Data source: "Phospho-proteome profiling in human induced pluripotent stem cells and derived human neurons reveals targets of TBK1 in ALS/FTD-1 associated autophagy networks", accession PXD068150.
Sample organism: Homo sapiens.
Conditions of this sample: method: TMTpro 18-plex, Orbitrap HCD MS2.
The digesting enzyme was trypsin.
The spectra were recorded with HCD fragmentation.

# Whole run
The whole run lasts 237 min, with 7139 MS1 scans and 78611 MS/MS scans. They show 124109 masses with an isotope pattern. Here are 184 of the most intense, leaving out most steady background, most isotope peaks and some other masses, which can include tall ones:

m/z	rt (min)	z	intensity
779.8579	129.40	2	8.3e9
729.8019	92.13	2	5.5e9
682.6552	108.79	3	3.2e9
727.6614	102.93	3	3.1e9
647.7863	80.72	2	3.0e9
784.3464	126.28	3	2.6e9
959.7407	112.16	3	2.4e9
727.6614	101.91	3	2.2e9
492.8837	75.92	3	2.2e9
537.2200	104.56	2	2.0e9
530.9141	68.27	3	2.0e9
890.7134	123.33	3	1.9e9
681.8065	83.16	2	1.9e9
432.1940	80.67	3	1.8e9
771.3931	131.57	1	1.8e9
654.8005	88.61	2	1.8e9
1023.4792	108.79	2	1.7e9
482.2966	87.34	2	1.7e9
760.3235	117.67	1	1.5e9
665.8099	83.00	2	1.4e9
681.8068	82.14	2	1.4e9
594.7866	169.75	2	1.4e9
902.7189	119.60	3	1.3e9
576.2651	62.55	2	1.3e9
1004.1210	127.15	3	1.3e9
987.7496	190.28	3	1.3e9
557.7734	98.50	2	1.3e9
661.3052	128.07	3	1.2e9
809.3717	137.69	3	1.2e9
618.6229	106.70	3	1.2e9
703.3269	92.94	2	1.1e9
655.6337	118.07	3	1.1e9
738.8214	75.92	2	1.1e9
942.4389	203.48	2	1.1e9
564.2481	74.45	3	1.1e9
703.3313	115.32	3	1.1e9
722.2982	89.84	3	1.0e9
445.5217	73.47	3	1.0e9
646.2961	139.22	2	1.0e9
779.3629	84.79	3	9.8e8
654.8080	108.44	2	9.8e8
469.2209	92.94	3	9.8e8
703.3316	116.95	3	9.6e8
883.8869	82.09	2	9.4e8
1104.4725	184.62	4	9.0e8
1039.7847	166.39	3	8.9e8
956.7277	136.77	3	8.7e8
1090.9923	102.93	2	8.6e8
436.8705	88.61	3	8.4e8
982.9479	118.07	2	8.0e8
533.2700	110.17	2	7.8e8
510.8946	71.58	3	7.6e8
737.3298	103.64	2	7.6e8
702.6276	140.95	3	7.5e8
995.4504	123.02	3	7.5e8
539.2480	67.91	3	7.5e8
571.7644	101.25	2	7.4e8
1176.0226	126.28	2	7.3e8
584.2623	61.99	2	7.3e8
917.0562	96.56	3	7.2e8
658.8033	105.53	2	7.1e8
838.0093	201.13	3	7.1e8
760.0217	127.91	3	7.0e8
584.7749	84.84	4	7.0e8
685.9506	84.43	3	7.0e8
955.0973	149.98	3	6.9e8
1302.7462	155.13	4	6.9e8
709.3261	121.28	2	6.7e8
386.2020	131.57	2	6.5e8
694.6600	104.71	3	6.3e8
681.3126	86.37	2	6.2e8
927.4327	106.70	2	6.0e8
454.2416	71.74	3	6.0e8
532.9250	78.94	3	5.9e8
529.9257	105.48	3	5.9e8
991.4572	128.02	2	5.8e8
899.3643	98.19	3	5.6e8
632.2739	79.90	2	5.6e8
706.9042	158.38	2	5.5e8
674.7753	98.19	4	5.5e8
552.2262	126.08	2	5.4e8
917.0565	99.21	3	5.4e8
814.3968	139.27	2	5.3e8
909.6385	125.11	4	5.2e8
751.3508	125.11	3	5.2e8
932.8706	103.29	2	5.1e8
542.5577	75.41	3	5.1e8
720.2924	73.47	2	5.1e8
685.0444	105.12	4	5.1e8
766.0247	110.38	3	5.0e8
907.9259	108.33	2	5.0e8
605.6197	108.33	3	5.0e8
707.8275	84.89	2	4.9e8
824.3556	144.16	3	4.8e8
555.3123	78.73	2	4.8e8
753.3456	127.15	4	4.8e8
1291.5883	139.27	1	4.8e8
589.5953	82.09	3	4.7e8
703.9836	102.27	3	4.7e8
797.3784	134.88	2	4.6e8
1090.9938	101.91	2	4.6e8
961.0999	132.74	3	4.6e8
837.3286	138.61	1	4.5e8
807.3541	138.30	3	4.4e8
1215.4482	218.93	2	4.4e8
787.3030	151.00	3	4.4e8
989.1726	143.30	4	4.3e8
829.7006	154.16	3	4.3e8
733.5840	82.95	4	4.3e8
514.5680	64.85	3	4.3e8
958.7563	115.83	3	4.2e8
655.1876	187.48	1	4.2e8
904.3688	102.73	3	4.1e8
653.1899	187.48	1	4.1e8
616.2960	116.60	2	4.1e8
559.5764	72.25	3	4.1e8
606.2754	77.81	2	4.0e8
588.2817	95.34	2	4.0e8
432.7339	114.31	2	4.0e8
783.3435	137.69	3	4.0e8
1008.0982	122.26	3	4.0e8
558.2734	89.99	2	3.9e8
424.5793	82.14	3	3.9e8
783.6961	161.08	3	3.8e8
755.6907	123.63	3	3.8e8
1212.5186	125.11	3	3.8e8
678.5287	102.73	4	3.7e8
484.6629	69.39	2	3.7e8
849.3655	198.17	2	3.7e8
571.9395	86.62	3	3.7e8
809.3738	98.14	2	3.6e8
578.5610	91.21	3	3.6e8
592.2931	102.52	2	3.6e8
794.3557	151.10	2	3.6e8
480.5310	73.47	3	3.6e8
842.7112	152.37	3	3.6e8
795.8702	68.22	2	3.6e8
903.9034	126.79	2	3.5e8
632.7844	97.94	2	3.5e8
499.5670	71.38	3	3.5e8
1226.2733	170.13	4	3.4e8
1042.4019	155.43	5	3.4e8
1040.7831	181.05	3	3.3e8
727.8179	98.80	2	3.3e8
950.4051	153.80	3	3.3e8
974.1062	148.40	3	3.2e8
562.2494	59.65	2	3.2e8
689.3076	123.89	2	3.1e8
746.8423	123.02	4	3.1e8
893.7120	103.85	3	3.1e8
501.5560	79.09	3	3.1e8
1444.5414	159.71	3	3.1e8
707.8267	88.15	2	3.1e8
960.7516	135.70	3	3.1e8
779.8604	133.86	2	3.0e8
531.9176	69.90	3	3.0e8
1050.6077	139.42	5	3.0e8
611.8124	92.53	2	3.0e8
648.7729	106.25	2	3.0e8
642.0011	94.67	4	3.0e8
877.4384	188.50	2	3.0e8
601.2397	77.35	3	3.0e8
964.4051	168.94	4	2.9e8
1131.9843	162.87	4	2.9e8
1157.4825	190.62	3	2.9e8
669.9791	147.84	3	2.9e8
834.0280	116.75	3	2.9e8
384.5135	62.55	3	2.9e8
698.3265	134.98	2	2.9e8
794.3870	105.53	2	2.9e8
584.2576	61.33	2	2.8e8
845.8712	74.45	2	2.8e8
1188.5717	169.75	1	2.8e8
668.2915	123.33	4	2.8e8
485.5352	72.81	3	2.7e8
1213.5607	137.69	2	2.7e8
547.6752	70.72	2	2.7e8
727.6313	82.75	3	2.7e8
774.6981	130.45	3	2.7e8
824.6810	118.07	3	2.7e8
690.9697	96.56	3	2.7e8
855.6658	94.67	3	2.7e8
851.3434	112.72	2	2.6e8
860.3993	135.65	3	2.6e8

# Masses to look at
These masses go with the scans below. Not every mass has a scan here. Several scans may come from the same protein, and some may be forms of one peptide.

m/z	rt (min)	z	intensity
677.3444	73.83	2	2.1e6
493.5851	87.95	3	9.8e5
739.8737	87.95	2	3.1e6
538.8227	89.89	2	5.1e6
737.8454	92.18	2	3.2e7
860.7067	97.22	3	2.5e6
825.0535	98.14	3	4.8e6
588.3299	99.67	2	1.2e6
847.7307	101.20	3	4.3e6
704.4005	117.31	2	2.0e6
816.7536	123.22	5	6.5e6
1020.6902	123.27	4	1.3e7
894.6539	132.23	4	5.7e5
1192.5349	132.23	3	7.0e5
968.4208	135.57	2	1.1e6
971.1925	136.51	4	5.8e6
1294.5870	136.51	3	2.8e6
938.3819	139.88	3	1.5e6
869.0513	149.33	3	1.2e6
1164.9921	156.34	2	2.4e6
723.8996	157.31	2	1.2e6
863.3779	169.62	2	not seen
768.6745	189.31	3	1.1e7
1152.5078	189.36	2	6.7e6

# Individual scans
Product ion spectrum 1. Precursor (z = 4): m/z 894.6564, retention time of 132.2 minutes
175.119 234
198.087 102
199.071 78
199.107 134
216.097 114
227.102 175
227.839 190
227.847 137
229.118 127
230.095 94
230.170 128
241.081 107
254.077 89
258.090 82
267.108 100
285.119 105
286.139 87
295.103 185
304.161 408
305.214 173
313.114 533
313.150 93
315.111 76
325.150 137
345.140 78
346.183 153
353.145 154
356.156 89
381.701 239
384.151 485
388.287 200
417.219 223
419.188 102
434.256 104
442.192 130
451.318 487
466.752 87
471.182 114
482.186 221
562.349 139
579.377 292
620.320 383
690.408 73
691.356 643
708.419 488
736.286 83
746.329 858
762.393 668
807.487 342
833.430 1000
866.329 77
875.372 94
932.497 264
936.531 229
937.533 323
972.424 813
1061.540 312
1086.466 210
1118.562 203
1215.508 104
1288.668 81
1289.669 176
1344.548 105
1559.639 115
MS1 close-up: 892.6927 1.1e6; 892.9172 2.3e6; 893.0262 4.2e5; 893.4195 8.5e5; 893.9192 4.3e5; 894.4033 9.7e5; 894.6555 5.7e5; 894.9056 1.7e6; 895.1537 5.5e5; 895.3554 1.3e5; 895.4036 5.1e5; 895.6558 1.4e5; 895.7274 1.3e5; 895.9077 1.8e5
Fragment matches: y1 +R 175.119; y2 +E 304.161; y3 +D 419.188; y6 +PTE 746.329; y7 +E 875.372; y8 +P 972.424; y9 +N 1086.466; y10 +E 1215.508; y11 +E 1344.548; y13 +SQ 1559.639; b1 +[TMTpro]-E 434.256; b3 +GE 620.320; b4 +A 691.356; b5 +A 762.393; b6 +A 833.430; b7 +V 932.497; b8 +E 1061.540; b9 +G 1118.562; int. SQ-H2O 198.087; int. PT 199.107; int. SQ 216.097; int. PE 227.102; int. VE 229.118; int. PC[Carbamidomethyl]-CO 230.095; int. PC[Carbamidomethyl] 258.090; int. VEG 286.139; int. PSQ 313.150; int. GPC[Carbamidomethyl] 315.111; int. SQE 345.140; int. PSQE 442.192; whole tag 305.214
Top hit: [TMTpro]-EGEAAAVEGPC[Carbamidomethyl]PSQESLSQEENPEPTEDER - 0.99
From: RNA N(6)-adenosine-methyltransferase METTL16 (METTL16, Q86W50)

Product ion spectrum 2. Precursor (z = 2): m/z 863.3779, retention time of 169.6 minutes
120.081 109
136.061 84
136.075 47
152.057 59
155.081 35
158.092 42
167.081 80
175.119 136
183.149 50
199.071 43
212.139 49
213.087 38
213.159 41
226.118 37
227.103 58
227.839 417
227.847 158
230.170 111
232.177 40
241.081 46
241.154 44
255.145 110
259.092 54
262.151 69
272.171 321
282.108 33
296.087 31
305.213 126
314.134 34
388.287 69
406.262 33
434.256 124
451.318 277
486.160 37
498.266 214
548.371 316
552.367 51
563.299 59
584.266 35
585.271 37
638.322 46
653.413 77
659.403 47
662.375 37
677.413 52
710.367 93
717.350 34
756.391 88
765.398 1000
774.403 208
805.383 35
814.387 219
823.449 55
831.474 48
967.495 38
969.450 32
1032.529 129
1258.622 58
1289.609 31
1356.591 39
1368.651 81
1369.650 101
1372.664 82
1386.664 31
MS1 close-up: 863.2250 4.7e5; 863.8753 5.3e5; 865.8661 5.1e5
Fragment matches: y1 +R 175.119; y2 +P 272.171; y4 +PE 498.266; b1 +[TMTpro]-E 434.256; b2 +E 563.299; b3 +F 710.367; b4 +L 823.449; y1-NH3 158.092; y2-NH3 255.145; y6-H3PO4 638.322; b9-H3PO4 1356.591; a1 406.262; p-H3PO4^2 814.387; imm(F) 120.081; whole tag 305.213
Top hit: [TMTpro]-EEFLS[Phospho]AS[Phospho]PEPR - 0.90
From: Ankyrin repeat domain-containing protein 6 (ANKRD6, Q9Y2G4)

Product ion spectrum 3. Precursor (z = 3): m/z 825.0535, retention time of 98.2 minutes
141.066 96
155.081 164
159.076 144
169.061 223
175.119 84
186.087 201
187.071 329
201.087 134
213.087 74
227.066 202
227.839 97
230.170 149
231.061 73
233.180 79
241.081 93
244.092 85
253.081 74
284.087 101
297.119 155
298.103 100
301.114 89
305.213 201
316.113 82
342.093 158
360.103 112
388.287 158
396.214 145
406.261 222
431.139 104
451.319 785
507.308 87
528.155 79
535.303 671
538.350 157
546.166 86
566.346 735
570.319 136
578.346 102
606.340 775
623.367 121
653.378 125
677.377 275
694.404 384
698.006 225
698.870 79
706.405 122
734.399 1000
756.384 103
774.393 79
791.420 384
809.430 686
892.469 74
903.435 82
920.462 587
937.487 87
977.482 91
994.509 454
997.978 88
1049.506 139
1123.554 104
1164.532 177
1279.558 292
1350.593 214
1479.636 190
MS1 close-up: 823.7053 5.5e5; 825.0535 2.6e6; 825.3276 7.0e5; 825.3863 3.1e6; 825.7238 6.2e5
Fragment matches: y1 +K[TMTpro] 451.319; y2 +D 566.346; y3 +Q 694.404; y4 +D 809.430; y5 +Q 937.487; y6 +G 994.509; y7 +E 1123.554; b1 +[TMTpro]-T 406.261; b2 +E 535.303; b3 +A 606.340; b4 +Q 734.399; b5 +G 791.420; b6 +E 920.462; b7 +E 1049.506; b8 +D 1164.532; b9 +D 1279.558; b10 +A 1350.593; b11 +E 1479.636; y3-NH3 677.377; y4-H2O^2 396.214; y6-NH3 977.482; b5-NH3 774.393; b6-NH3 903.435; a2 507.308; a3 578.346; a4 706.405; a6 892.469; int. GE-CO 159.076; int. GE-H2O 169.061; int. QG 186.087; int. GE 187.071; int. EA 201.087; int. DD 231.061; int. QD 244.092; int. GEE-H2O 298.103; int. GQD 301.114; int. GEE 316.113; int. EDD-H2O 342.093; int. EDD 360.103; int. GEED 431.139; whole tag 305.213
Top hit: [TMTpro]-TEAQGEEDDAEGQDQDK[TMTpro] - 0.99
From: Isoform 2 of AP-3 complex subunit delta-1 (AP3D1, O14617-2) (or a close relative)

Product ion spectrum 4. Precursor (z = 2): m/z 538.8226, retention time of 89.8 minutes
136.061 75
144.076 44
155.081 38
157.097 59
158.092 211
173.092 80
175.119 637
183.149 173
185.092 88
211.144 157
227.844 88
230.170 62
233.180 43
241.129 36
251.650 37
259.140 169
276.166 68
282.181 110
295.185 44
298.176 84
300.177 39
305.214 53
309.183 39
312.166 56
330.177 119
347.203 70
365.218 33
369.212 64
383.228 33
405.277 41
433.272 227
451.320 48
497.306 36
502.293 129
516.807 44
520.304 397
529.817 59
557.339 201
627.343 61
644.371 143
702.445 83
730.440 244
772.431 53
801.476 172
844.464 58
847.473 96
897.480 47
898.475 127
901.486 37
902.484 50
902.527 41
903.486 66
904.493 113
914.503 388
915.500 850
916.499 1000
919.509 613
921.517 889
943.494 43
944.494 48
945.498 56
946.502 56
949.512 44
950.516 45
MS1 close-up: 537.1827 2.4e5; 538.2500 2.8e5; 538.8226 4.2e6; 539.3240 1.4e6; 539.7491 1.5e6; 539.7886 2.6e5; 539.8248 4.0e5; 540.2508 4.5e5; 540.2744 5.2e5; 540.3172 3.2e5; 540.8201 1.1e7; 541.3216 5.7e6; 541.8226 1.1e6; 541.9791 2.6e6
Fragment matches: y1 +R 175.119; y2 +T 276.166; y3 +A 347.203; y5 +PL 557.339; y6 +S 644.371; b1 +[TMTpro]-Q 433.272; b2 +S 520.304; b4 +PL 730.440; b5 +A 801.476; b6 +T 902.527; y1-NH3 158.092; y2-NH3 259.140; y3-NH3 330.177; y6-NH3 627.343; b2-H2O 502.293; a1 405.277; a4 702.445; p-H2O^2 529.817; int. PLA 282.181; int. SPL 298.176; int. SPLA 369.212; int. PLAT 383.228; whole tag 305.214
Top hit: [TMTpro]-QSPLATR - 0.99
From: Peroxisomal membrane protein PEX14 (PEX14, O75381)

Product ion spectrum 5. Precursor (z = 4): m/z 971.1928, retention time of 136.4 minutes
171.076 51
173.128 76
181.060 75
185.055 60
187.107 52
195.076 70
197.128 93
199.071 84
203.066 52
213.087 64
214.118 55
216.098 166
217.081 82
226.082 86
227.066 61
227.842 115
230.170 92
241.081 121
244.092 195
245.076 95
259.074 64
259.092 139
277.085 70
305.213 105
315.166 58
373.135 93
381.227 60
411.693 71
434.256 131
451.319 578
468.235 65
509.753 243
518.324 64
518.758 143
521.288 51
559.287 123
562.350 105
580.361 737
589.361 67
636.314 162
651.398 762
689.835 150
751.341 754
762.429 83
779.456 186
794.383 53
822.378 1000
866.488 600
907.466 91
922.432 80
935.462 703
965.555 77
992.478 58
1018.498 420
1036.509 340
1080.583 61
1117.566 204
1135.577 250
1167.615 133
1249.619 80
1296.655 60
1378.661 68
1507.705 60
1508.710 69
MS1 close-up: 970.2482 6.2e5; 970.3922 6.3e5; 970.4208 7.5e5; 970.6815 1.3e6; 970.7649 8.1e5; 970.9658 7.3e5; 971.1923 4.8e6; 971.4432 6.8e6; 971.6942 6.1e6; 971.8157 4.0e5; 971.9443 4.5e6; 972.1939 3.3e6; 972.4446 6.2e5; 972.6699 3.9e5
Fragment matches: y1 +K[TMTpro] 451.319; y2 +E 580.361; y3 +A 651.398; y4 +Q 779.456; y5 +S 866.488; y6 +V 965.555; y7 +D 1080.583; y8 +S 1167.615; y9 +E 1296.655; b1 +[TMTpro]-E 434.256; b2 +S 521.288; b3 +D 636.314; b4 +D 751.341; b5 +A 822.378; b6 +L 935.462; b7 +T 1036.509; b8 +V 1135.577; b9 +N 1249.619; b10 +E 1378.661; b11 +E 1507.705; y2-H2O 562.350; y4-NH3 762.429; y4-H2O^2 381.227; b7-H2O 1018.498; b8-H2O 1117.566; a5 794.383; a6 907.466; int. SD-H2O 185.055; int. VS 187.107; int. SE-H2O 199.071; int. SD 203.066; int. VN 214.118; int. SQ 216.098; int. SE 217.081; int. NE-H2O 226.082; int. EE-H2O 241.081; int. NE 244.092; int. M[Oxidation]E-H2O 259.074; int. EE 259.092; int. M[Oxidation]E 277.085; int. TVN 315.166; int. NEE 373.135; whole tag 305.213; b11 iso1 1508.710
Top hit: [TMTpro]-ESDDALTVNEETSEENNQM[Oxidation]EESDVSQAEK[TMTpro] - 0.99
From: Serine/threonine-protein phosphatase 4 regulatory subunit 2 (PPP4R2, Q9NY27)

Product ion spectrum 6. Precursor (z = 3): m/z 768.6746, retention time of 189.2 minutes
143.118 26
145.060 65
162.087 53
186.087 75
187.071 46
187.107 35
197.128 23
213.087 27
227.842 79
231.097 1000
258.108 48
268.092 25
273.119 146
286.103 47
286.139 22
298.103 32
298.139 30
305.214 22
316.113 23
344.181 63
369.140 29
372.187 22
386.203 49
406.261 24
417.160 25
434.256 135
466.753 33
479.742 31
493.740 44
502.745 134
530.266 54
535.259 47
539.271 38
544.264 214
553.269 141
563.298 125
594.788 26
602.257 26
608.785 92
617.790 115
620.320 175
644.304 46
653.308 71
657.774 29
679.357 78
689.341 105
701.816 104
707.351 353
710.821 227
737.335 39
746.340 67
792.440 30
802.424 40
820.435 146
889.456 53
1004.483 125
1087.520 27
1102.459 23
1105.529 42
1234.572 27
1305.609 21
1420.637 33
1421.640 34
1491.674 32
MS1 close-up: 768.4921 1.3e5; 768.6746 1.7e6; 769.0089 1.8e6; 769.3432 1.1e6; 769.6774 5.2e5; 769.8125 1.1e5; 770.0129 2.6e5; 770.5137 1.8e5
Fragment matches: y2 +PD 231.097; y3 +L 344.181; b1 +[TMTpro]-E 434.256; b2 +E 563.298; b3 +G 620.320; b4 +S 707.351; b5 +L 820.435; b7 +S[Phospho]D 1102.459; y2-H2O 213.087; b4-H2O 689.341; b5-H2O 802.424; b6-H3PO4 889.456; b7-H3PO4 1004.483; b8-H3PO4 1105.529; b9-H3PO4 1234.572; b10-H3PO4 1305.609; b11-H3PO4 1420.637; b12-H3PO4 1491.674; a1 406.261; a4 679.357; a5 792.440; int. GS 145.060; int. GQ 186.087; int. EG 187.071; int. VS 187.107; int. ADA 258.108; int. SGQ 273.119; int. DAV 286.139; int. EAD-H2O 298.103; int. EAD 316.113; int. VSGQ 372.187; int. SGQL 386.203; int. DTEA 417.160; whole tag 305.214; b11-H3PO4 iso1 1421.640
Top hit: [TMTpro]-EEGSLS[Phospho]DTEADAVSGQLPD - 0.99
From: Leucine-rich repeat-containing protein 47 (LRRC47, Q8N1G4)

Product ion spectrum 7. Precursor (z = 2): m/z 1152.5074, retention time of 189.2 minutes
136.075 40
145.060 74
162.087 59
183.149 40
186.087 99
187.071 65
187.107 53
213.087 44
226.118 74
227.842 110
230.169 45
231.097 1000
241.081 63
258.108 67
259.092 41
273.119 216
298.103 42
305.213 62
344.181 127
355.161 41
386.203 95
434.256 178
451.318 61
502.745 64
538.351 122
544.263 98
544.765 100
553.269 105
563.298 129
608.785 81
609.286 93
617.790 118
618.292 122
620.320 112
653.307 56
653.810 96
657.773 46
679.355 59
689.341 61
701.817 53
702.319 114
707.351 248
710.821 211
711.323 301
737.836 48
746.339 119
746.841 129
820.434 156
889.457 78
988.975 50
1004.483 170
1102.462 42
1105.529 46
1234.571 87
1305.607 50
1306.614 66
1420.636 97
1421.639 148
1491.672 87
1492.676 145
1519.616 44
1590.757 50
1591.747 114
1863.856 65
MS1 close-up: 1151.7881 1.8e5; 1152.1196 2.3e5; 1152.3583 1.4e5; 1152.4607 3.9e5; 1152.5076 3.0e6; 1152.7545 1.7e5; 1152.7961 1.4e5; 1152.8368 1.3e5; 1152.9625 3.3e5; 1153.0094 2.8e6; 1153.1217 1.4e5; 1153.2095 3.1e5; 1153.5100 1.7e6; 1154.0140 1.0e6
Same neutral mass as scan 6, at another charge and at about the same time. Shared peaks include that scan's b1, b2, b3, b4, b5, b7, y2 and y3.
Fragment matches: y2 +PD 231.097; y3 +L 344.181; b1 +[TMTpro]-E 434.256; b2 +E 563.298; b3 +G 620.320; b4 +S 707.351; b5 +L 820.434; b7 +S[Phospho]D 1102.462; y2-H2O 213.087; b4-H2O 689.341; b6-H3PO4 889.457; b7-H3PO4 1004.483; b8-H3PO4 1105.529; b9-H3PO4 1234.571; b10-H3PO4 1305.607; b11-H3PO4 1420.636; b12-H3PO4 1491.672; a4 679.355; int. GS 145.060; int. GQ 186.087; int. EG 187.071; int. VS 187.107; int. ADA 258.108; int. SGQ 273.119; int. SGQL 386.203; whole tag 305.213; b10-H3PO4 iso1 1306.614; b11-H3PO4 iso1 1421.639; b12-H3PO4 iso1 1492.676
Top hit: [TMTpro]-EEGSLS[Phospho]DTEADAVSGQLPD - 0.99
From: Leucine-rich repeat-containing protein 47 (LRRC47, Q8N1G4)

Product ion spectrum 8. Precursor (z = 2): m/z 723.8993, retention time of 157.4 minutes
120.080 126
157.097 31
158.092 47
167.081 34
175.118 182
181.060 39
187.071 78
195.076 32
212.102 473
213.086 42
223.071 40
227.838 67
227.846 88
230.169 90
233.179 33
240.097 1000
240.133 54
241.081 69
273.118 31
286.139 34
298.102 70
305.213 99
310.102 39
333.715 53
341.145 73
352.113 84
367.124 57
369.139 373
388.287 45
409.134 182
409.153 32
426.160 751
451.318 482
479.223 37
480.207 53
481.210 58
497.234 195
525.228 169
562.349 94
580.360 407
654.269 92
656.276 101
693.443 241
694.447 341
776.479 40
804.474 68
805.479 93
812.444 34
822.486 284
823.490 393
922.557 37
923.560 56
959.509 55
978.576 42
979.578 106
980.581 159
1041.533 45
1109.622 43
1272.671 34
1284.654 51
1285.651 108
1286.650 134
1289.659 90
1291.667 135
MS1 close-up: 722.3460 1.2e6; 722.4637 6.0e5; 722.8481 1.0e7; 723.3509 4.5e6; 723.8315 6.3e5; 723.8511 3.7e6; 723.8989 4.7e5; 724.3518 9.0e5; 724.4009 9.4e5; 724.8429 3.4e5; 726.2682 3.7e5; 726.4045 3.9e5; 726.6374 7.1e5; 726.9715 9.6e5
Fragment matches: y1 +R 175.118; y9 1041.533; b5 812.444; b6 +F 959.509; b9 +VVD 1272.671; y1-NH3 158.092; y2-NH3 273.118; imm(F) 120.080; whole tag 305.213
Top hit: [TMTpro]-TTGFTFVVDR - 0.90
From: Lysocardiolipin acyltransferase 1 (LCLAT1, Q6UWP7)

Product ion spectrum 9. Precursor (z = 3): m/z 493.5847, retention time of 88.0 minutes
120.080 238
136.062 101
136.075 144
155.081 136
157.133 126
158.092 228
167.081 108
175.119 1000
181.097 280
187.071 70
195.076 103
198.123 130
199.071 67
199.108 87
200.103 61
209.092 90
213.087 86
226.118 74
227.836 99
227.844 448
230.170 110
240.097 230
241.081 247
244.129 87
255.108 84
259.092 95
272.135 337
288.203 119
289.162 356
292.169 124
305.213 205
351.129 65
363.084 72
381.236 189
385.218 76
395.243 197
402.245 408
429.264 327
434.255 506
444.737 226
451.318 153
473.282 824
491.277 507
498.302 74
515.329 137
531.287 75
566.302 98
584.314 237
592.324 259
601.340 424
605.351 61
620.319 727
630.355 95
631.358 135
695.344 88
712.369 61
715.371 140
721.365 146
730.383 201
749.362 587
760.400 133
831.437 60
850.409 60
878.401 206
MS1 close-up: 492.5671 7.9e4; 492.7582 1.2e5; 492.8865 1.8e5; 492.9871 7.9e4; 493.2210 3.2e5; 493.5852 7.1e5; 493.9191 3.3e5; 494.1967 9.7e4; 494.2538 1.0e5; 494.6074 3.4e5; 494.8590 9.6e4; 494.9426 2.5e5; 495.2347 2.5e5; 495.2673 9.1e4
Fragment matches: y1 +R 175.119; y2 +N 289.162; y3 +I 402.245; y4 +A 473.282; y5 +Q 601.340; y6 +E 730.383; b1 +[TMTpro]-E 434.255; b2 +G 491.277; b3 +E 620.319; b4 +E 749.362; b5 +E 878.401; y1-NH3 158.092; y2-NH3 272.135; y3-NH3 385.218; y5-NH3 584.314; y6-H2O 712.369; a3 592.324; a4 721.365; a5 850.409; int. GE 187.071; int. QA 200.103; int. EE-H2O 241.081; int. EE 259.092; whole tag 305.213
Top hit: [TMTpro]-EGEEEQAINR - 0.99
From: HEAT repeat-containing protein 1 (HEATR1, Q9H583)

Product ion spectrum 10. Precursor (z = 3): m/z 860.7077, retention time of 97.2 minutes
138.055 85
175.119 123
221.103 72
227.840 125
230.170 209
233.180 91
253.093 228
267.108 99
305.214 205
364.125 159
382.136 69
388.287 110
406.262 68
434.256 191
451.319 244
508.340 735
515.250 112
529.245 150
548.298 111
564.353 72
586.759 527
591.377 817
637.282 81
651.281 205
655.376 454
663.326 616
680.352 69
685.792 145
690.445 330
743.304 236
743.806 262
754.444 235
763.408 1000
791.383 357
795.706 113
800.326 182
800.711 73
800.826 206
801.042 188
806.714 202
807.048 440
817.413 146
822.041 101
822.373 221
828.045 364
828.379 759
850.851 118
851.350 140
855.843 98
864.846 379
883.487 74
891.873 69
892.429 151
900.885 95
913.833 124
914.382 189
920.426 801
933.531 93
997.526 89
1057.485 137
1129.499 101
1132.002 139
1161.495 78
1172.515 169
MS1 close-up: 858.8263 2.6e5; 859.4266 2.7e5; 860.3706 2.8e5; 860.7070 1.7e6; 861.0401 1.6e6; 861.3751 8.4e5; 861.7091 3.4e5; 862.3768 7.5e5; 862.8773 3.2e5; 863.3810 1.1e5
Fragment matches: y1 +K[TMTpro] 451.319; y2 +G 508.340; y3 +M[Oxidation] 655.376; y4 +V 754.444; y5 +E 883.487; y6 +N 997.526; b1 +[TMTpro]-E 434.256; b2 +N 548.298; b3 +D 663.326; b4 +Q 791.383; b5 +E 920.426; b6 +H 1057.485; b6^2 529.245; b7 +D 1172.515; b7^2 586.759; b8^2 +E 651.281; b12^2 913.833; y3-CH4SO 591.377; y4-CH4SO 690.445; y6-CH4SO 933.531; b9-H3PO4^2 685.792; b10-H3PO4^2 743.304; b11-H3PO4^2 800.326; b12-H3PO4^2 864.846; b13-H3PO4^2 914.382; a1 406.262; a5 892.429; p-H3PO4^3 828.045; int. HD 253.093; int. EH 267.108; int. EHD-H2O 364.125; int. EHD 382.136; whole tag 305.214; b10-H3PO4^2 iso1 743.806; b11-H3PO4^2 iso1 800.826; p-H3PO4^3 iso1 828.379
Top hit: [TMTpro]-ENDQEHDES[Phospho]DNEVM[Oxidation]GK[TMTpro] - 0.99
From: Oxysterol-binding protein-related protein 8 (OSBPL8, Q9BZF1)

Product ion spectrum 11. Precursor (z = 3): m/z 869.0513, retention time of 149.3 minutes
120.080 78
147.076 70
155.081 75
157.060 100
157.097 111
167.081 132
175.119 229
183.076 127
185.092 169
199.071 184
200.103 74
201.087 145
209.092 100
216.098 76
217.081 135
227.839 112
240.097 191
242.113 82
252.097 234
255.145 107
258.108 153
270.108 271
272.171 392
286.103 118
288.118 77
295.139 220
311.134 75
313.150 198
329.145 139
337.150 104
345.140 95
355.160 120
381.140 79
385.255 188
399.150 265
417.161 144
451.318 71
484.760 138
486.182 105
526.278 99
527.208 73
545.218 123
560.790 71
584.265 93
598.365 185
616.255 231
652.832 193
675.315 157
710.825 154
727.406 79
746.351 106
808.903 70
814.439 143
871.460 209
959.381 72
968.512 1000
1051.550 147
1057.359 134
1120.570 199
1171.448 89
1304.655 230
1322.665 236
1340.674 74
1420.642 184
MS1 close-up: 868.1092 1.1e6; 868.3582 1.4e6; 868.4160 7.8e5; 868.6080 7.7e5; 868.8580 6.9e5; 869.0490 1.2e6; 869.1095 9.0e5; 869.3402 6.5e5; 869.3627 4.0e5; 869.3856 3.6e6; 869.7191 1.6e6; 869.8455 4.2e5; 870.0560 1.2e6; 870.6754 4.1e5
Fragment matches: y1 +R 175.119; y2 +P 272.171; y3 +L 385.255; y5 +NV 598.365; y6 +E 727.406; y7 +S 814.439; y8 +G 871.460; y9 +P 968.512; y9^2 484.760; y13 1420.642; y13^2 710.825; b2 +[Acetyl]-AS 201.087; b3 +S 288.118; b4 +E 417.161; b5 +Q 545.218; b6 +A 616.255; y2-NH3 255.145; y10-H3PO4 1051.550; y10-H3PO4^2 526.278; y13-H3PO4 1322.665; b2-H2O 183.076; b3-H2O 270.108; b4-H2O 399.150; b5-H2O 527.208; int. PG 155.081; int. PS-CO 157.097; int. PS-H2O 167.081; int. PS 185.092; int. SE-H2O 199.071; int. QA 200.103; int. SQ 216.098; int. SE 217.081; int. EQ-H2O 240.097; int. PGS 242.113; int. EQ 258.108; int. QPS-H2O 295.139; int. EQA-H2O 311.134; int. QPS 313.150; int. EQA 329.145; int. EQP-H2O 337.150; int. SEQ 345.140; int. EQP 355.160; int. PSQPSS 584.265
Top hit: [Acetyl]-ASSEQAEQPSQPSST[Phospho]PGSENVLPR - 0.95
From: Peroxisomal membrane protein PEX14 (PEX14, O75381)

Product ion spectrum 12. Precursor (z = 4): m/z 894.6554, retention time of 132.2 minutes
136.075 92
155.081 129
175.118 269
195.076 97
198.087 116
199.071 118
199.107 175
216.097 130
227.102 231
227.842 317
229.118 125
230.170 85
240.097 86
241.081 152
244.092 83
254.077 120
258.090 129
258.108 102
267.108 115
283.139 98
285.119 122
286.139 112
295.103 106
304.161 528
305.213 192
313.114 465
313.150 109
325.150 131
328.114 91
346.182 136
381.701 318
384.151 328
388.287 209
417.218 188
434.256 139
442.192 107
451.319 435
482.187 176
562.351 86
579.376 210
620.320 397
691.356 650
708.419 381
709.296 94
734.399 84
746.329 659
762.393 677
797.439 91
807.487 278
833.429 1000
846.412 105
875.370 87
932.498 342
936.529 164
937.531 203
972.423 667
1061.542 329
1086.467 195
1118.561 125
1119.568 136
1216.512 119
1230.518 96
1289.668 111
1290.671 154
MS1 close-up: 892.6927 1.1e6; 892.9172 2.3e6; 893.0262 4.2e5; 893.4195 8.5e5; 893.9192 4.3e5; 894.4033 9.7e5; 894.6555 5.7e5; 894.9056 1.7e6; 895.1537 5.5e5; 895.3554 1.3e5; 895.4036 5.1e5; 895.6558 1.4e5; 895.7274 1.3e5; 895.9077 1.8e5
The same precursor as scan 1 and at about the same time. Shared peaks include that scan's b8, b9, y1, y2, y6, y7, y8 and y9.
Fragment matches: y1 +R 175.118; y2 +E 304.161; y6 746.329; y7 +E 875.370; y8 +P 972.423; y9 +N 1086.467; b1 +[TMTpro]-E 434.256; b3 +GE 620.320; b4 +A 691.356; b5 +A 762.393; b6 +A 833.429; b7 +V 932.498; b8 +E 1061.542; b9 +G 1118.561; a5 734.399; int. GP 155.081; int. SQ-H2O 198.087; int. PT 199.107; int. SQ 216.097; int. PE 227.102; int. VE 229.118; int. QE-H2O 240.097; int. EN 244.092; int. PC[Carbamidomethyl] 258.090; int. QE 258.108; int. VEG 286.139; int. PSQ 313.150; int. PSQE 442.192; whole tag 305.213; b9 iso1 1119.568
Top hit: [TMTpro]-EGEAAAVEGPC[Carbamidomethyl]PSQESLSQEENPEPTEDER - 0.90
From: RNA N(6)-adenosine-methyltransferase METTL16 (METTL16, Q86W50)

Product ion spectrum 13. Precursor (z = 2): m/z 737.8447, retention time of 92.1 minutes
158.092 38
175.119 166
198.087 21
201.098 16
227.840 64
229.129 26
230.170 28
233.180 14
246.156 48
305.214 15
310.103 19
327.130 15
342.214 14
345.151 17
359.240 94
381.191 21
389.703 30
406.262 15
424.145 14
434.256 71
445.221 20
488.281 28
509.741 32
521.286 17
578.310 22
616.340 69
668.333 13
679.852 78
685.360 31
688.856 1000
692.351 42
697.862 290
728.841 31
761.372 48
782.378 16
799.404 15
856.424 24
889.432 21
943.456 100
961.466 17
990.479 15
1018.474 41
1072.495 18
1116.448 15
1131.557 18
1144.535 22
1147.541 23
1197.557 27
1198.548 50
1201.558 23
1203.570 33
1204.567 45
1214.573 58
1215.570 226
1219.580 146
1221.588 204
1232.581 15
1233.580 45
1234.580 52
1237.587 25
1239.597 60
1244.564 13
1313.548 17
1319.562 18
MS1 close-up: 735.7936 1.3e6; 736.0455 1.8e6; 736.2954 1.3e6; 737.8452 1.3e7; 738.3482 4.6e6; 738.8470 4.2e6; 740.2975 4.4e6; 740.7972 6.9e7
Fragment matches: y1 +R 175.119; y2 +A 246.156; y3 +L 359.240; y4 +E 488.281; y5 +Q 616.340; b1 +[TMTpro]-E 434.256; b2 +S 521.286; b3 +G 578.310; b4 +N 692.351; b7 +S[Phospho]QE 1116.448; y1-NH3 158.092; y2-NH3 229.129; y3-NH3 342.214; y6-H3PO4 685.360; y7-H3PO4 799.404; y8-H3PO4 856.424; y9-H3PO4 943.456; b5-H3PO4 761.372; b6-H3PO4 889.432; b7-H3PO4 1018.474; b8-H3PO4 1131.557; a1 406.262; p-H3PO4^2 688.856; p-H2O^2 728.841; whole tag 305.214
Top hit: [TMTpro]-ESGNS[Phospho]QELAR - 0.99
From: RNA N(6)-adenosine-methyltransferase METTL16 (METTL16, Q86W50)

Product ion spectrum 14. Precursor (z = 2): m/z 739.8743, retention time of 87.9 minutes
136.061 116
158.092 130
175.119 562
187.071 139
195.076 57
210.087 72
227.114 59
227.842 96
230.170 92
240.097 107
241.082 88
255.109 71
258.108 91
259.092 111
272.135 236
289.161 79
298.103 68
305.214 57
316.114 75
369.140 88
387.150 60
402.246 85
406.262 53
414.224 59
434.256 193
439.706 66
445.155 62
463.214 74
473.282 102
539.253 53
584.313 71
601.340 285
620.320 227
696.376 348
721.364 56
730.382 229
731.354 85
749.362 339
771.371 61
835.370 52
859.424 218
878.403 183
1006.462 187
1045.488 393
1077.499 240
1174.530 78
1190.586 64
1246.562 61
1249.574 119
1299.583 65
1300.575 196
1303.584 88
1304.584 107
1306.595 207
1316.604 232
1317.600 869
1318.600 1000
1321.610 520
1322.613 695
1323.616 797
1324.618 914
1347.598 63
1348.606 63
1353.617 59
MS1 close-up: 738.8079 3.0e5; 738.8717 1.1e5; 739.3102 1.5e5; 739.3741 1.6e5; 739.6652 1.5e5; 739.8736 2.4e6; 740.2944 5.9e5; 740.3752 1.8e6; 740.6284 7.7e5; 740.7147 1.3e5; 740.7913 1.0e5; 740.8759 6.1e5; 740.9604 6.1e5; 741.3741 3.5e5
The same neutral mass as scan 9, in a different charge state and at about the same time. Shared peaks include that scan's b4, b5, y1, y2, y3, y4, y5 and y6.
Fragment matches: y1 +R 175.119; y2 +N 289.161; y3 +I 402.246; y4 +A 473.282; y5 +Q 601.340; y6 +E 730.382; y7 +E 859.424; y9 +GE 1045.488; b1 +[TMTpro]-E 434.256; b3 +GE 620.320; b4 +E 749.362; b5 +E 878.403; b6 +Q 1006.462; b7 +A 1077.499; b8 +I 1190.586; y1-NH3 158.092; y2-NH3 272.135; y5-NH3 584.313; a1 406.262; a4 721.364; p-NH3^2 731.354; int. GEE-H2O 298.103; int. GEE 316.114; int. EEQ-H2O 369.140; int. EEQ 387.150; int. GEEE 445.155; whole tag 305.214
Top hit: [TMTpro]-EGEEEQAINR - 0.99
From: HEAT repeat-containing protein 1 (HEATR1, Q9H583)

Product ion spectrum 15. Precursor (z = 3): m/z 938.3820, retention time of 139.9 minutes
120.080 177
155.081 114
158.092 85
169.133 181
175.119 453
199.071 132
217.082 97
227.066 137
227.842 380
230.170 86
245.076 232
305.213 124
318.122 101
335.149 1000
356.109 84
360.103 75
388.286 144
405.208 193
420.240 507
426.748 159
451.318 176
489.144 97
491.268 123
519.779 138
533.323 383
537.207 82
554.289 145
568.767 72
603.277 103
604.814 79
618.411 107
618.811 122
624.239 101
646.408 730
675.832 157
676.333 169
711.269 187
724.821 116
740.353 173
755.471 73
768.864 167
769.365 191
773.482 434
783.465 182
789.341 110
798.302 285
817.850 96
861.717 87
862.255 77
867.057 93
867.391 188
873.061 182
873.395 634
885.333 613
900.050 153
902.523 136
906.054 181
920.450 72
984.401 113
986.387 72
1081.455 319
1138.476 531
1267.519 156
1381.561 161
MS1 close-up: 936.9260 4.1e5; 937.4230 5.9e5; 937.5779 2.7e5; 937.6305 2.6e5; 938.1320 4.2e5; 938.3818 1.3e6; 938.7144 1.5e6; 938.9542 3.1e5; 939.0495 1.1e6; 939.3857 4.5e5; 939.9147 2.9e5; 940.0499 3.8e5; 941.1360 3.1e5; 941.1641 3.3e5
Fragment matches: y1 +R 175.119; y2 +C[Carbamidomethyl] 335.149; y4 +SD 537.207; y5 +S 624.239; y6 +S 711.269; y7 +S 798.302; y8 +S 885.333; y9 +V 984.401; y10 +P 1081.455; y11 +G 1138.476; y12 +E 1267.519; y13 +N 1381.561; b1 +[TMTpro]-D 420.240; b2 +L 533.323; b3 +L 646.408; b4 +H 783.465; b7^2 +S[Phospho]EG 568.767; y1-NH3 158.092; y2-NH3 318.122; b5-H3PO4^2 426.748; b6-H3PO4^2 491.268; b7-H3PO4^2 519.779; b8-H3PO4^2 603.277; b10-H3PO4^2 724.821; b11-H3PO4^2 789.341; b12-H3PO4^2 817.850; a3 618.411; a4 755.471; int. GP 155.081; whole tag 305.213
Top hit: [TMTpro]-DLLHS[Phospho]EGS[Phospho]ENEGPVSSSSSDC[Carbamidomethyl]R - 0.99
From: Serine/threonine-protein phosphatase 4 regulatory subunit 2 (PPP4R2, Q9NY27)

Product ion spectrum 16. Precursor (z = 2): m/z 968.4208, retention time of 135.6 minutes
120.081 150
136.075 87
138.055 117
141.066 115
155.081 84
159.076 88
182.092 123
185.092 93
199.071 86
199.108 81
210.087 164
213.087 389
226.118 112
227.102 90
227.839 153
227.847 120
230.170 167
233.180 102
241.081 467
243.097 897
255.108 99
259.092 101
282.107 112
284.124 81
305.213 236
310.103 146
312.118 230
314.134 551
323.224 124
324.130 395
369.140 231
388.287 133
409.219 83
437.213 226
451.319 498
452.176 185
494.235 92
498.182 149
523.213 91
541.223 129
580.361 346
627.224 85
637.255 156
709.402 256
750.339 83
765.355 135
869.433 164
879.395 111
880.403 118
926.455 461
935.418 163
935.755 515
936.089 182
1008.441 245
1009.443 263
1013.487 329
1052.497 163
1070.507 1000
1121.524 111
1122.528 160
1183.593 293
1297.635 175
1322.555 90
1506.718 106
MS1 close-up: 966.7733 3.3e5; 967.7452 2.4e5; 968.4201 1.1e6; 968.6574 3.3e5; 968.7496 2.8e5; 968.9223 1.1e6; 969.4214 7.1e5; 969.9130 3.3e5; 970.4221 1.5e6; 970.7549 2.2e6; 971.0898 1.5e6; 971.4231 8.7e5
Fragment matches: y1 +K[TMTpro] 451.319; y2 +E 580.361; y3 +E 709.402; y4 +C[Carbamidomethyl] 869.433; y5 +G 926.455; y6 +S 1013.487; y7 +G 1070.507; y8 +L 1183.593; y9 +N 1297.635; b2 +[Acetyl]-AE 243.097; b3 +A 314.134; y7-H2O 1052.497; b6-H3PO4 541.223; whole tag 305.213
Top hit: [Acetyl]-AEASS[Phospho]ANLGSGC[Carbamidomethyl]EEK[TMTpro] - 0.60; else [Acetyl]-AEAS[Phospho]SANLGSGC[Carbamidomethyl]EEK[TMTpro] - 0.40
The fragments leave the site open.
From: Polyamine-modulated factor 1 (PMF1, Q6P1K2)

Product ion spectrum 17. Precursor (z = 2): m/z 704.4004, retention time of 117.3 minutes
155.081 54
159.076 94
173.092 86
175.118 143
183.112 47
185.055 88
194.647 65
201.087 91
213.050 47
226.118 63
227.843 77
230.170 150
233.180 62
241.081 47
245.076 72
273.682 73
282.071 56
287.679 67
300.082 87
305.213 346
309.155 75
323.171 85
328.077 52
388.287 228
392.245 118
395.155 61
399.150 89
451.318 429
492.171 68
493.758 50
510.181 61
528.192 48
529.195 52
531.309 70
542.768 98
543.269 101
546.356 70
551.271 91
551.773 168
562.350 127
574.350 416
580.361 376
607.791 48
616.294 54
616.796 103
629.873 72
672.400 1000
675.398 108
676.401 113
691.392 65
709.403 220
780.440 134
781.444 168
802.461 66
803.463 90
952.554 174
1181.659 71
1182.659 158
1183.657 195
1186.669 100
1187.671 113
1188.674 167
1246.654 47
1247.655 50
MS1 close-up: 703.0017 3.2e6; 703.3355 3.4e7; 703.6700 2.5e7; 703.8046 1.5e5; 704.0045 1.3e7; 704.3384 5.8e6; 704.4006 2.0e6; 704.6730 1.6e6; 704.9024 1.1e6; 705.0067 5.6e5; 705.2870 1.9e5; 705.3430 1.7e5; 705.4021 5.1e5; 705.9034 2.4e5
Fragment matches: nothing assigned
Top hit: not identified

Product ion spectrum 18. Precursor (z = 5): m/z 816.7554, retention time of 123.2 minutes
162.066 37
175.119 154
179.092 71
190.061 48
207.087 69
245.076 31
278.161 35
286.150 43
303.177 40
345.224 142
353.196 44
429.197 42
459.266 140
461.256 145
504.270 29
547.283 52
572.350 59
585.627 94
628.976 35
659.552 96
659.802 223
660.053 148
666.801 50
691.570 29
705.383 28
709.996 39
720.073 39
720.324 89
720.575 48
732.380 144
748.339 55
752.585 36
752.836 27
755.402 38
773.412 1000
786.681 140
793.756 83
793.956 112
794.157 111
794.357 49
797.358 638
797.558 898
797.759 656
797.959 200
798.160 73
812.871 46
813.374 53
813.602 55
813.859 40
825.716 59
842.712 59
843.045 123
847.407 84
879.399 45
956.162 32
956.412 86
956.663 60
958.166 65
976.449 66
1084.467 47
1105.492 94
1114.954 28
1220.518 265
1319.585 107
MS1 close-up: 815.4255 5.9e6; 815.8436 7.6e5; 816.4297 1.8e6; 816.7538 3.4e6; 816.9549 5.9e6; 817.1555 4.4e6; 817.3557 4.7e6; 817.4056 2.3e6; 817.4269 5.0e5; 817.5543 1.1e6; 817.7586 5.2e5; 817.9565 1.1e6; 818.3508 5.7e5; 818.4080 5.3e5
Fragment matches: y1 +R 175.119; y2 +Q 303.177; y4 +GV 459.266; y5 +L 572.350; y6 +C[Carbamidomethyl] 732.380; y7 +D 847.407; y8 +E 976.449; y9 +E 1105.492; y10 +D 1220.518; y11 +V 1319.585; b3 +[TMTpro]-RED 705.383; b3^2 353.196; b6^3 +K[TMTpro]ED 461.256; b7^3 +E 504.270; b8^3 +E 547.283; b9^3 +D 585.627; b12^3 +EED 709.996; b13^3 +D 748.339; b14^3 +D 786.681; y2-NH3 286.150; y14-H3PO4^2 812.871; y14-H3PO4^2 iso1 813.374
Top hit: [TMTpro]-REDK[TMTpro]EDEEDEEDDDVS[Phospho]HVDEEDC[Carbamidomethyl]LGVQR - 0.99
From: Peroxisomal membrane protein PEX14 (PEX14, O75381)

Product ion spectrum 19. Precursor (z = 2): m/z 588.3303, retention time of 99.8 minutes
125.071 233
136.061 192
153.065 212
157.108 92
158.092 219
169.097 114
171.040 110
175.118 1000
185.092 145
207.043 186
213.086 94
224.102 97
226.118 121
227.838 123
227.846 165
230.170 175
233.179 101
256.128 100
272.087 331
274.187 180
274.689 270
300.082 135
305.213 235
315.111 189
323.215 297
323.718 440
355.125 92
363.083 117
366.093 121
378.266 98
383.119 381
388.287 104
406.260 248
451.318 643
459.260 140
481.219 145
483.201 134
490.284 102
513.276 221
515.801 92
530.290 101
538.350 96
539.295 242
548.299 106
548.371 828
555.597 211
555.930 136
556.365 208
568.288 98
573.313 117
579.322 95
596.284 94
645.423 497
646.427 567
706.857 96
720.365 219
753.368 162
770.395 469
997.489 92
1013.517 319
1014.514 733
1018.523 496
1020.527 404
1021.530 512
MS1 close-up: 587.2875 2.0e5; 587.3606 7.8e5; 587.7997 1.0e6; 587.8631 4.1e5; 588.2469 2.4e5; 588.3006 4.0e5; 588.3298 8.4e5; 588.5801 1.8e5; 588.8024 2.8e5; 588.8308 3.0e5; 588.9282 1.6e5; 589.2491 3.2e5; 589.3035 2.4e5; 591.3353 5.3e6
Fragment matches: y1 +R 175.118; y7 770.395; b1 +[TMTpro]-T 406.260; b4 +PC[Carbamidomethyl]G 720.365; y1-H2O 157.108; y1-NH3 158.092; y7-NH3 753.368; a1 378.266; p-H2O^2 579.322; whole tag 305.213
Top hit: [TMTpro]-TPC[Carbamidomethyl]GPALR - 0.90
From: RNA N(6)-adenosine-methyltransferase METTL16 (METTL16, Q86W50)

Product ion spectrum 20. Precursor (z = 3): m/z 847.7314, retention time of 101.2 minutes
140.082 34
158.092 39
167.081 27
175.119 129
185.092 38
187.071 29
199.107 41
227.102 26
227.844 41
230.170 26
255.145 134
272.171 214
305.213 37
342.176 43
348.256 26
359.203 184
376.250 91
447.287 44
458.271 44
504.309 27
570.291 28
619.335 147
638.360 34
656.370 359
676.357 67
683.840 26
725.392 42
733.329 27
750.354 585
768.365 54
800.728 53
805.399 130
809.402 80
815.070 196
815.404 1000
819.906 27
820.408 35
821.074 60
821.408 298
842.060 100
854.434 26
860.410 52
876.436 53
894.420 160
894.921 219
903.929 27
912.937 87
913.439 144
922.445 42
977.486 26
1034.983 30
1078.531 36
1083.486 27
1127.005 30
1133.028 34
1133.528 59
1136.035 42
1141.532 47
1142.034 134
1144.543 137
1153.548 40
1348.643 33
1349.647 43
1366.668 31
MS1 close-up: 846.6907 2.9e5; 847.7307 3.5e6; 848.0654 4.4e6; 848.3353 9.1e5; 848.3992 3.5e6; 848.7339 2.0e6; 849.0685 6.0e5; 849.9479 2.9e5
Fragment matches: y1 +R 175.119; y2 +P 272.171; y3 +S 359.203; y4 +V 458.271; y6 +PT 656.370; b1 +[TMTpro]-A 376.250; b2 +A 447.287; b3 +G 504.309; b4 +D 619.335; b5 +G 676.357; b6 +E 805.399; b7 +A 876.436; b8 +T 977.486; b9 +T 1078.531; y1-NH3 158.092; y2-NH3 255.145; y3-NH3 342.176; y6-H2O 638.360; y7-H3PO4 725.392; y8-H3PO4 854.434; y10-H3PO4^2 570.291; y15-H3PO4^2 819.906; y17-H3PO4^2 912.937; b15-H3PO4^2 894.420; b19-NH3^2 1127.005; a1 348.256; p-H3PO4^3 815.070; p-NH3^3 842.060; int. SP-H2O 167.081; int. SP 185.092; int. GE 187.071; int. TP 199.107; int. PE 227.102; whole tag 305.213; y15-H3PO4^2 iso1 820.408; b15-H3PO4^2 iso1 894.921; y17-H3PO4^2 iso1 913.439
Top hit: [TMTpro]-AAGDGEATTPEERES[Phospho]PTVSPR - 0.99
From: Alpha-protein kinase 3 (ALPK3, Q96L96)

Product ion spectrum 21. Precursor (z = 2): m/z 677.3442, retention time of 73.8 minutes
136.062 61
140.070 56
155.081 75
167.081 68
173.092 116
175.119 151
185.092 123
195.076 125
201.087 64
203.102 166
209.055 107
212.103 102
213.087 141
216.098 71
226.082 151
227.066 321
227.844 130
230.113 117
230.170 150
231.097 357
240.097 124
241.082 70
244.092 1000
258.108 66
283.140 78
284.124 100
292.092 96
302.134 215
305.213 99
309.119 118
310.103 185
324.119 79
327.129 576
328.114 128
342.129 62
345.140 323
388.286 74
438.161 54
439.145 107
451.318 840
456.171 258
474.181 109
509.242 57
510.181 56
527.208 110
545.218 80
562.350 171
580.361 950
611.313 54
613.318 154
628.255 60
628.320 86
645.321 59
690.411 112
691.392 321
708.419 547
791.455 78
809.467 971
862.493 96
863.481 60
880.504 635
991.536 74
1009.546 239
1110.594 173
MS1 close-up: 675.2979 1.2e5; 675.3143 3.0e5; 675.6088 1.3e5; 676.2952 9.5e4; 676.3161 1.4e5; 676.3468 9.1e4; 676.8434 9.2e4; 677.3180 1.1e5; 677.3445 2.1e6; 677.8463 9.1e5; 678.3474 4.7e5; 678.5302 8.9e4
Fragment matches: y1 +K[TMTpro] 451.318; y2 +E 580.361; y3 +Q 708.419; y4 +T 809.467; y5 +A 880.504; y6 +E 1009.546; y7 +T 1110.594; b2 +DQ 244.092; b3 +T 345.140; b4 +E 474.181; b5 +A 545.218; y2-H2O 562.350; y3-H2O 690.411; y3-NH3 691.392; y4-H2O 791.455; y5-H2O 862.493; y5-NH3 863.481; y6-H2O 991.536; y8-NH3^2 611.313; b2-H2O 226.082; b2-NH3 227.066; b3-H2O 327.129; b3-NH3 328.114; b4-H2O 456.171; b5-H2O 527.208; b6-H2O 628.255; a2 216.098; int. AT-H2O 155.081; int. AT 173.092; int. EA 201.087; int. TE-CO 203.102; int. QT-H2O 212.103; int. TE-H2O 213.087; int. QT 230.113; int. TE 231.097; int. QE-H2O 240.097; int. QE 258.108; int. TEA-H2O 284.124; int. TEA 302.134; whole tag 305.213
Top hit: DQTEATQEK[TMTpro] - 0.99
From: Oxysterol-binding protein-related protein 8 (OSBPL8, Q9BZF1)

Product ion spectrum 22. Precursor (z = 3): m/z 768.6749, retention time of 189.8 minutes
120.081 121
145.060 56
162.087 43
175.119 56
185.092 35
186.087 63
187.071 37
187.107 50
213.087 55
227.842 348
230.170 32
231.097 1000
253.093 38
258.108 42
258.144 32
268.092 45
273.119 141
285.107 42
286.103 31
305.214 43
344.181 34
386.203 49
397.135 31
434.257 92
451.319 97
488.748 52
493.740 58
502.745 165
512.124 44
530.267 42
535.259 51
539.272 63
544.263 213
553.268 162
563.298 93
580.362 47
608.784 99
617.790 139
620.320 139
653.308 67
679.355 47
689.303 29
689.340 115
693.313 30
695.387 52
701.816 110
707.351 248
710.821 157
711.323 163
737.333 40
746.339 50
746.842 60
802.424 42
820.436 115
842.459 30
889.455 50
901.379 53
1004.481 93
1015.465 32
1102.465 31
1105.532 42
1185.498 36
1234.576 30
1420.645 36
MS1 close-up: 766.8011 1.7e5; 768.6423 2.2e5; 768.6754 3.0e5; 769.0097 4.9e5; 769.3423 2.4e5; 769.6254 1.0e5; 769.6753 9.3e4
The same precursor as scan 6. Recurring here: that scan's b1, b2, b3, b4, b5, b7, y2 and y3.
Fragment matches: y2 +PD 231.097; y3 +L 344.181; b1 +[TMTpro]-E 434.257; b2 +E 563.298; b3 +G 620.320; b4 +S 707.351; b5 +L 820.436; b7 +S[Phospho]D 1102.465; y2-H2O 213.087; b4-H2O 689.340; b5-H2O 802.424; b6-H3PO4 889.455; b7-H3PO4 1004.481; b8-H3PO4 1105.532; b8-H2O 1185.498; b9-H3PO4 1234.576; b11-H3PO4 1420.645; a4 679.355; int. ADA 258.108; int. GSL 258.144; int. SGQ 273.119; int. SGQL 386.203; whole tag 305.214
Top hit: [TMTpro]-EEGSLS[Phospho]DTEADAVSGQLPD - 0.99
From: Leucine-rich repeat-containing protein 47 (LRRC47, Q8N1G4)

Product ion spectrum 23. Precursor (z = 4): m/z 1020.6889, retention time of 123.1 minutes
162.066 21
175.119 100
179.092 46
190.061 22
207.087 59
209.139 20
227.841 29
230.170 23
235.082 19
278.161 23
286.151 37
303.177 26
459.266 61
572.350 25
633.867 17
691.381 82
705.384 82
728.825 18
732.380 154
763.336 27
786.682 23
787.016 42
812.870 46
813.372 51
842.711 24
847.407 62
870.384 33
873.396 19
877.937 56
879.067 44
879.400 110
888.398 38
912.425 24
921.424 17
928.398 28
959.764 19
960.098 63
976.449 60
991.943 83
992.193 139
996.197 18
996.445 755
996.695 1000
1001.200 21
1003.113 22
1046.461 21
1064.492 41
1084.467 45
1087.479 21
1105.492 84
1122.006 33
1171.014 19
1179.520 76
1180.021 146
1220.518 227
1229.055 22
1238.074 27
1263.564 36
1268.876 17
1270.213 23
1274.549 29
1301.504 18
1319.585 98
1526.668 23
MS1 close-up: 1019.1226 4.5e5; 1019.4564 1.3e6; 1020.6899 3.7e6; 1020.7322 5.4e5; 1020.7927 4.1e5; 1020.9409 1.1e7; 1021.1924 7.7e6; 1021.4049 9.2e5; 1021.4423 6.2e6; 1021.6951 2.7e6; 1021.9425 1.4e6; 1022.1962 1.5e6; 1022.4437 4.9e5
The same neutral mass as scan 18, in a different charge state and at about the same time. Shared peaks include scan 18's y4, y5, y6, y7, y8, y9, y10 and y11.
Fragment matches: y1 +R 175.119; y2 +Q 303.177; y4 +GV 459.266; y5 +L 572.350; y6 +C[Carbamidomethyl] 732.380; y7 +D 847.407; y8 +E 976.449; y9 +E 1105.492; y10 +D 1220.518; y11 +V 1319.585; y12^2 +H 728.825; b3 +[TMTpro]-RED 705.384; b5^2 +K[TMTpro]E 633.867; b6^2 +D 691.381; b9^2 +EED 877.937; b12^2 +EED 1064.492; b13^2 +D 1122.006; b14^2 +D 1179.520; b14^3 786.682; b15^2 +V 1229.055; y2-NH3 286.151; y9-H2O 1087.479; y13-H3PO4^2 763.336; y14-H3PO4^2 812.870; y15-H3PO4^2 870.384; b14-NH3^2 1171.014; b16-H3PO4^2 1263.564; p-H3PO4^4 996.197; b14^3 iso1 787.016; y14-H3PO4^2 iso1 813.372; b14^2 iso1 1180.021
Top hit: [TMTpro]-REDK[TMTpro]EDEEDEEDDDVS[Phospho]HVDEEDC[Carbamidomethyl]LGVQR - 0.99
From: Peroxisomal membrane protein PEX14 (PEX14, O75381)

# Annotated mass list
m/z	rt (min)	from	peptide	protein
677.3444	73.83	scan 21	DQTEATQEK[TMTpro]	OSBPL8
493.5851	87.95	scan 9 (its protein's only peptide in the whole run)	[TMTpro]-EGEEEQAINR	HEATR1 (rests on one peptide)
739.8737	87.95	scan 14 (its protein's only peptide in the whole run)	[TMTpro]-EGEEEQAINR	HEATR1 (rests on one peptide)
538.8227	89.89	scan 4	[TMTpro]-QSPLATR	PEX14
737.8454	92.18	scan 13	[TMTpro]-ESGNS[Phospho]QELAR	METTL16
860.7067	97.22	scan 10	[TMTpro]-ENDQEHDES[Phospho]DNEVM[Oxidation]GK[TMTpro]	OSBPL8
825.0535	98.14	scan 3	[TMTpro]-TEAQGEEDDAEGQDQDK[TMTpro]	AP3D1 (or a close relative)
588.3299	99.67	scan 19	[TMTpro]-TPC[Carbamidomethyl]GPALR	METTL16
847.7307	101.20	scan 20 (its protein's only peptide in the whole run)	[TMTpro]-AAGDGEATTPEERES[Phospho]PTVSPR	ALPK3 (rests on one peptide)
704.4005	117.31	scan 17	unknown	-
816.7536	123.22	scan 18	[TMTpro]-REDK[TMTpro]EDEEDEEDDDVS[Phospho]HVDEEDC[Carbamidomethyl]LGVQR	PEX14
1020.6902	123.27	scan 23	[TMTpro]-REDK[TMTpro]EDEEDEEDDDVS[Phospho]HVDEEDC[Carbamidomethyl]LGVQR	PEX14
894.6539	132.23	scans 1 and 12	[TMTpro]-EGEAAAVEGPC[Carbamidomethyl]PSQESLSQEENPEPTEDER	METTL16
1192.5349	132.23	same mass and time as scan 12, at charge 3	[TMTpro]-EGEAAAVEGPC[Carbamidomethyl]PSQESLSQEENPEPTEDER	METTL16
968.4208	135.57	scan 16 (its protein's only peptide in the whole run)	[Acetyl]-AEASS[Phospho]ANLGSGC[Carbamidomethyl]EEK[TMTpro] (site uncertain)	PMF1 (rests on one peptide)
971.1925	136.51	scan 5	[TMTpro]-ESDDALTVNEETSEENNQM[Oxidation]EESDVSQAEK[TMTpro]	PPP4R2
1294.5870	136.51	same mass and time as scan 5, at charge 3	[TMTpro]-ESDDALTVNEETSEENNQM[Oxidation]EESDVSQAEK[TMTpro]	PPP4R2
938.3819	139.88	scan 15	[TMTpro]-DLLHS[Phospho]EGS[Phospho]ENEGPVSSSSSDC[Carbamidomethyl]R	PPP4R2
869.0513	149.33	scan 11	[Acetyl]-ASSEQAEQPSQPSST[Phospho]PGSENVLPR	PEX14
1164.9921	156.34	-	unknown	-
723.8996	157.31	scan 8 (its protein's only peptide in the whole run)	[TMTpro]-TTGFTFVVDR	LCLAT1 (rests on one peptide)
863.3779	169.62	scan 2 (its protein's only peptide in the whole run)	[TMTpro]-EEFLS[Phospho]AS[Phospho]PEPR	ANKRD6 (rests on one peptide)
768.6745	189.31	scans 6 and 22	[TMTpro]-EEGSLS[Phospho]DTEADAVSGQLPD	LRRC47
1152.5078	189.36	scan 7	[TMTpro]-EEGSLS[Phospho]DTEADAVSGQLPD	LRRC47

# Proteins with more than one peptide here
- Scans 1, 12, 13 and 19: 3 peptides of RNA N(6)-adenosine-methyltransferase METTL16 (METTL16, Q86W50). These scans cover residues 415-424 and 430-467 of its 562 residues.
- Scans 4, 11, 18 and 23: 3 peptides of Peroxisomal membrane protein PEX14 (PEX14, O75381). These scans cover residues 2-25, 43-49 and 320-347 of its 377 residues.
- Scans 5 and 15: 2 peptides of Serine/threonine-protein phosphatase 4 regulatory subunit 2 (PPP4R2, Q9NY27). These scans cover residues 328-378 of its 417 residues.
- Scans 10 and 21: 2 peptides of Oxysterol-binding protein-related protein 8 (OSBPL8, Q9BZF1). These scans cover residues 334-349 and 698-706 of its 889 residues.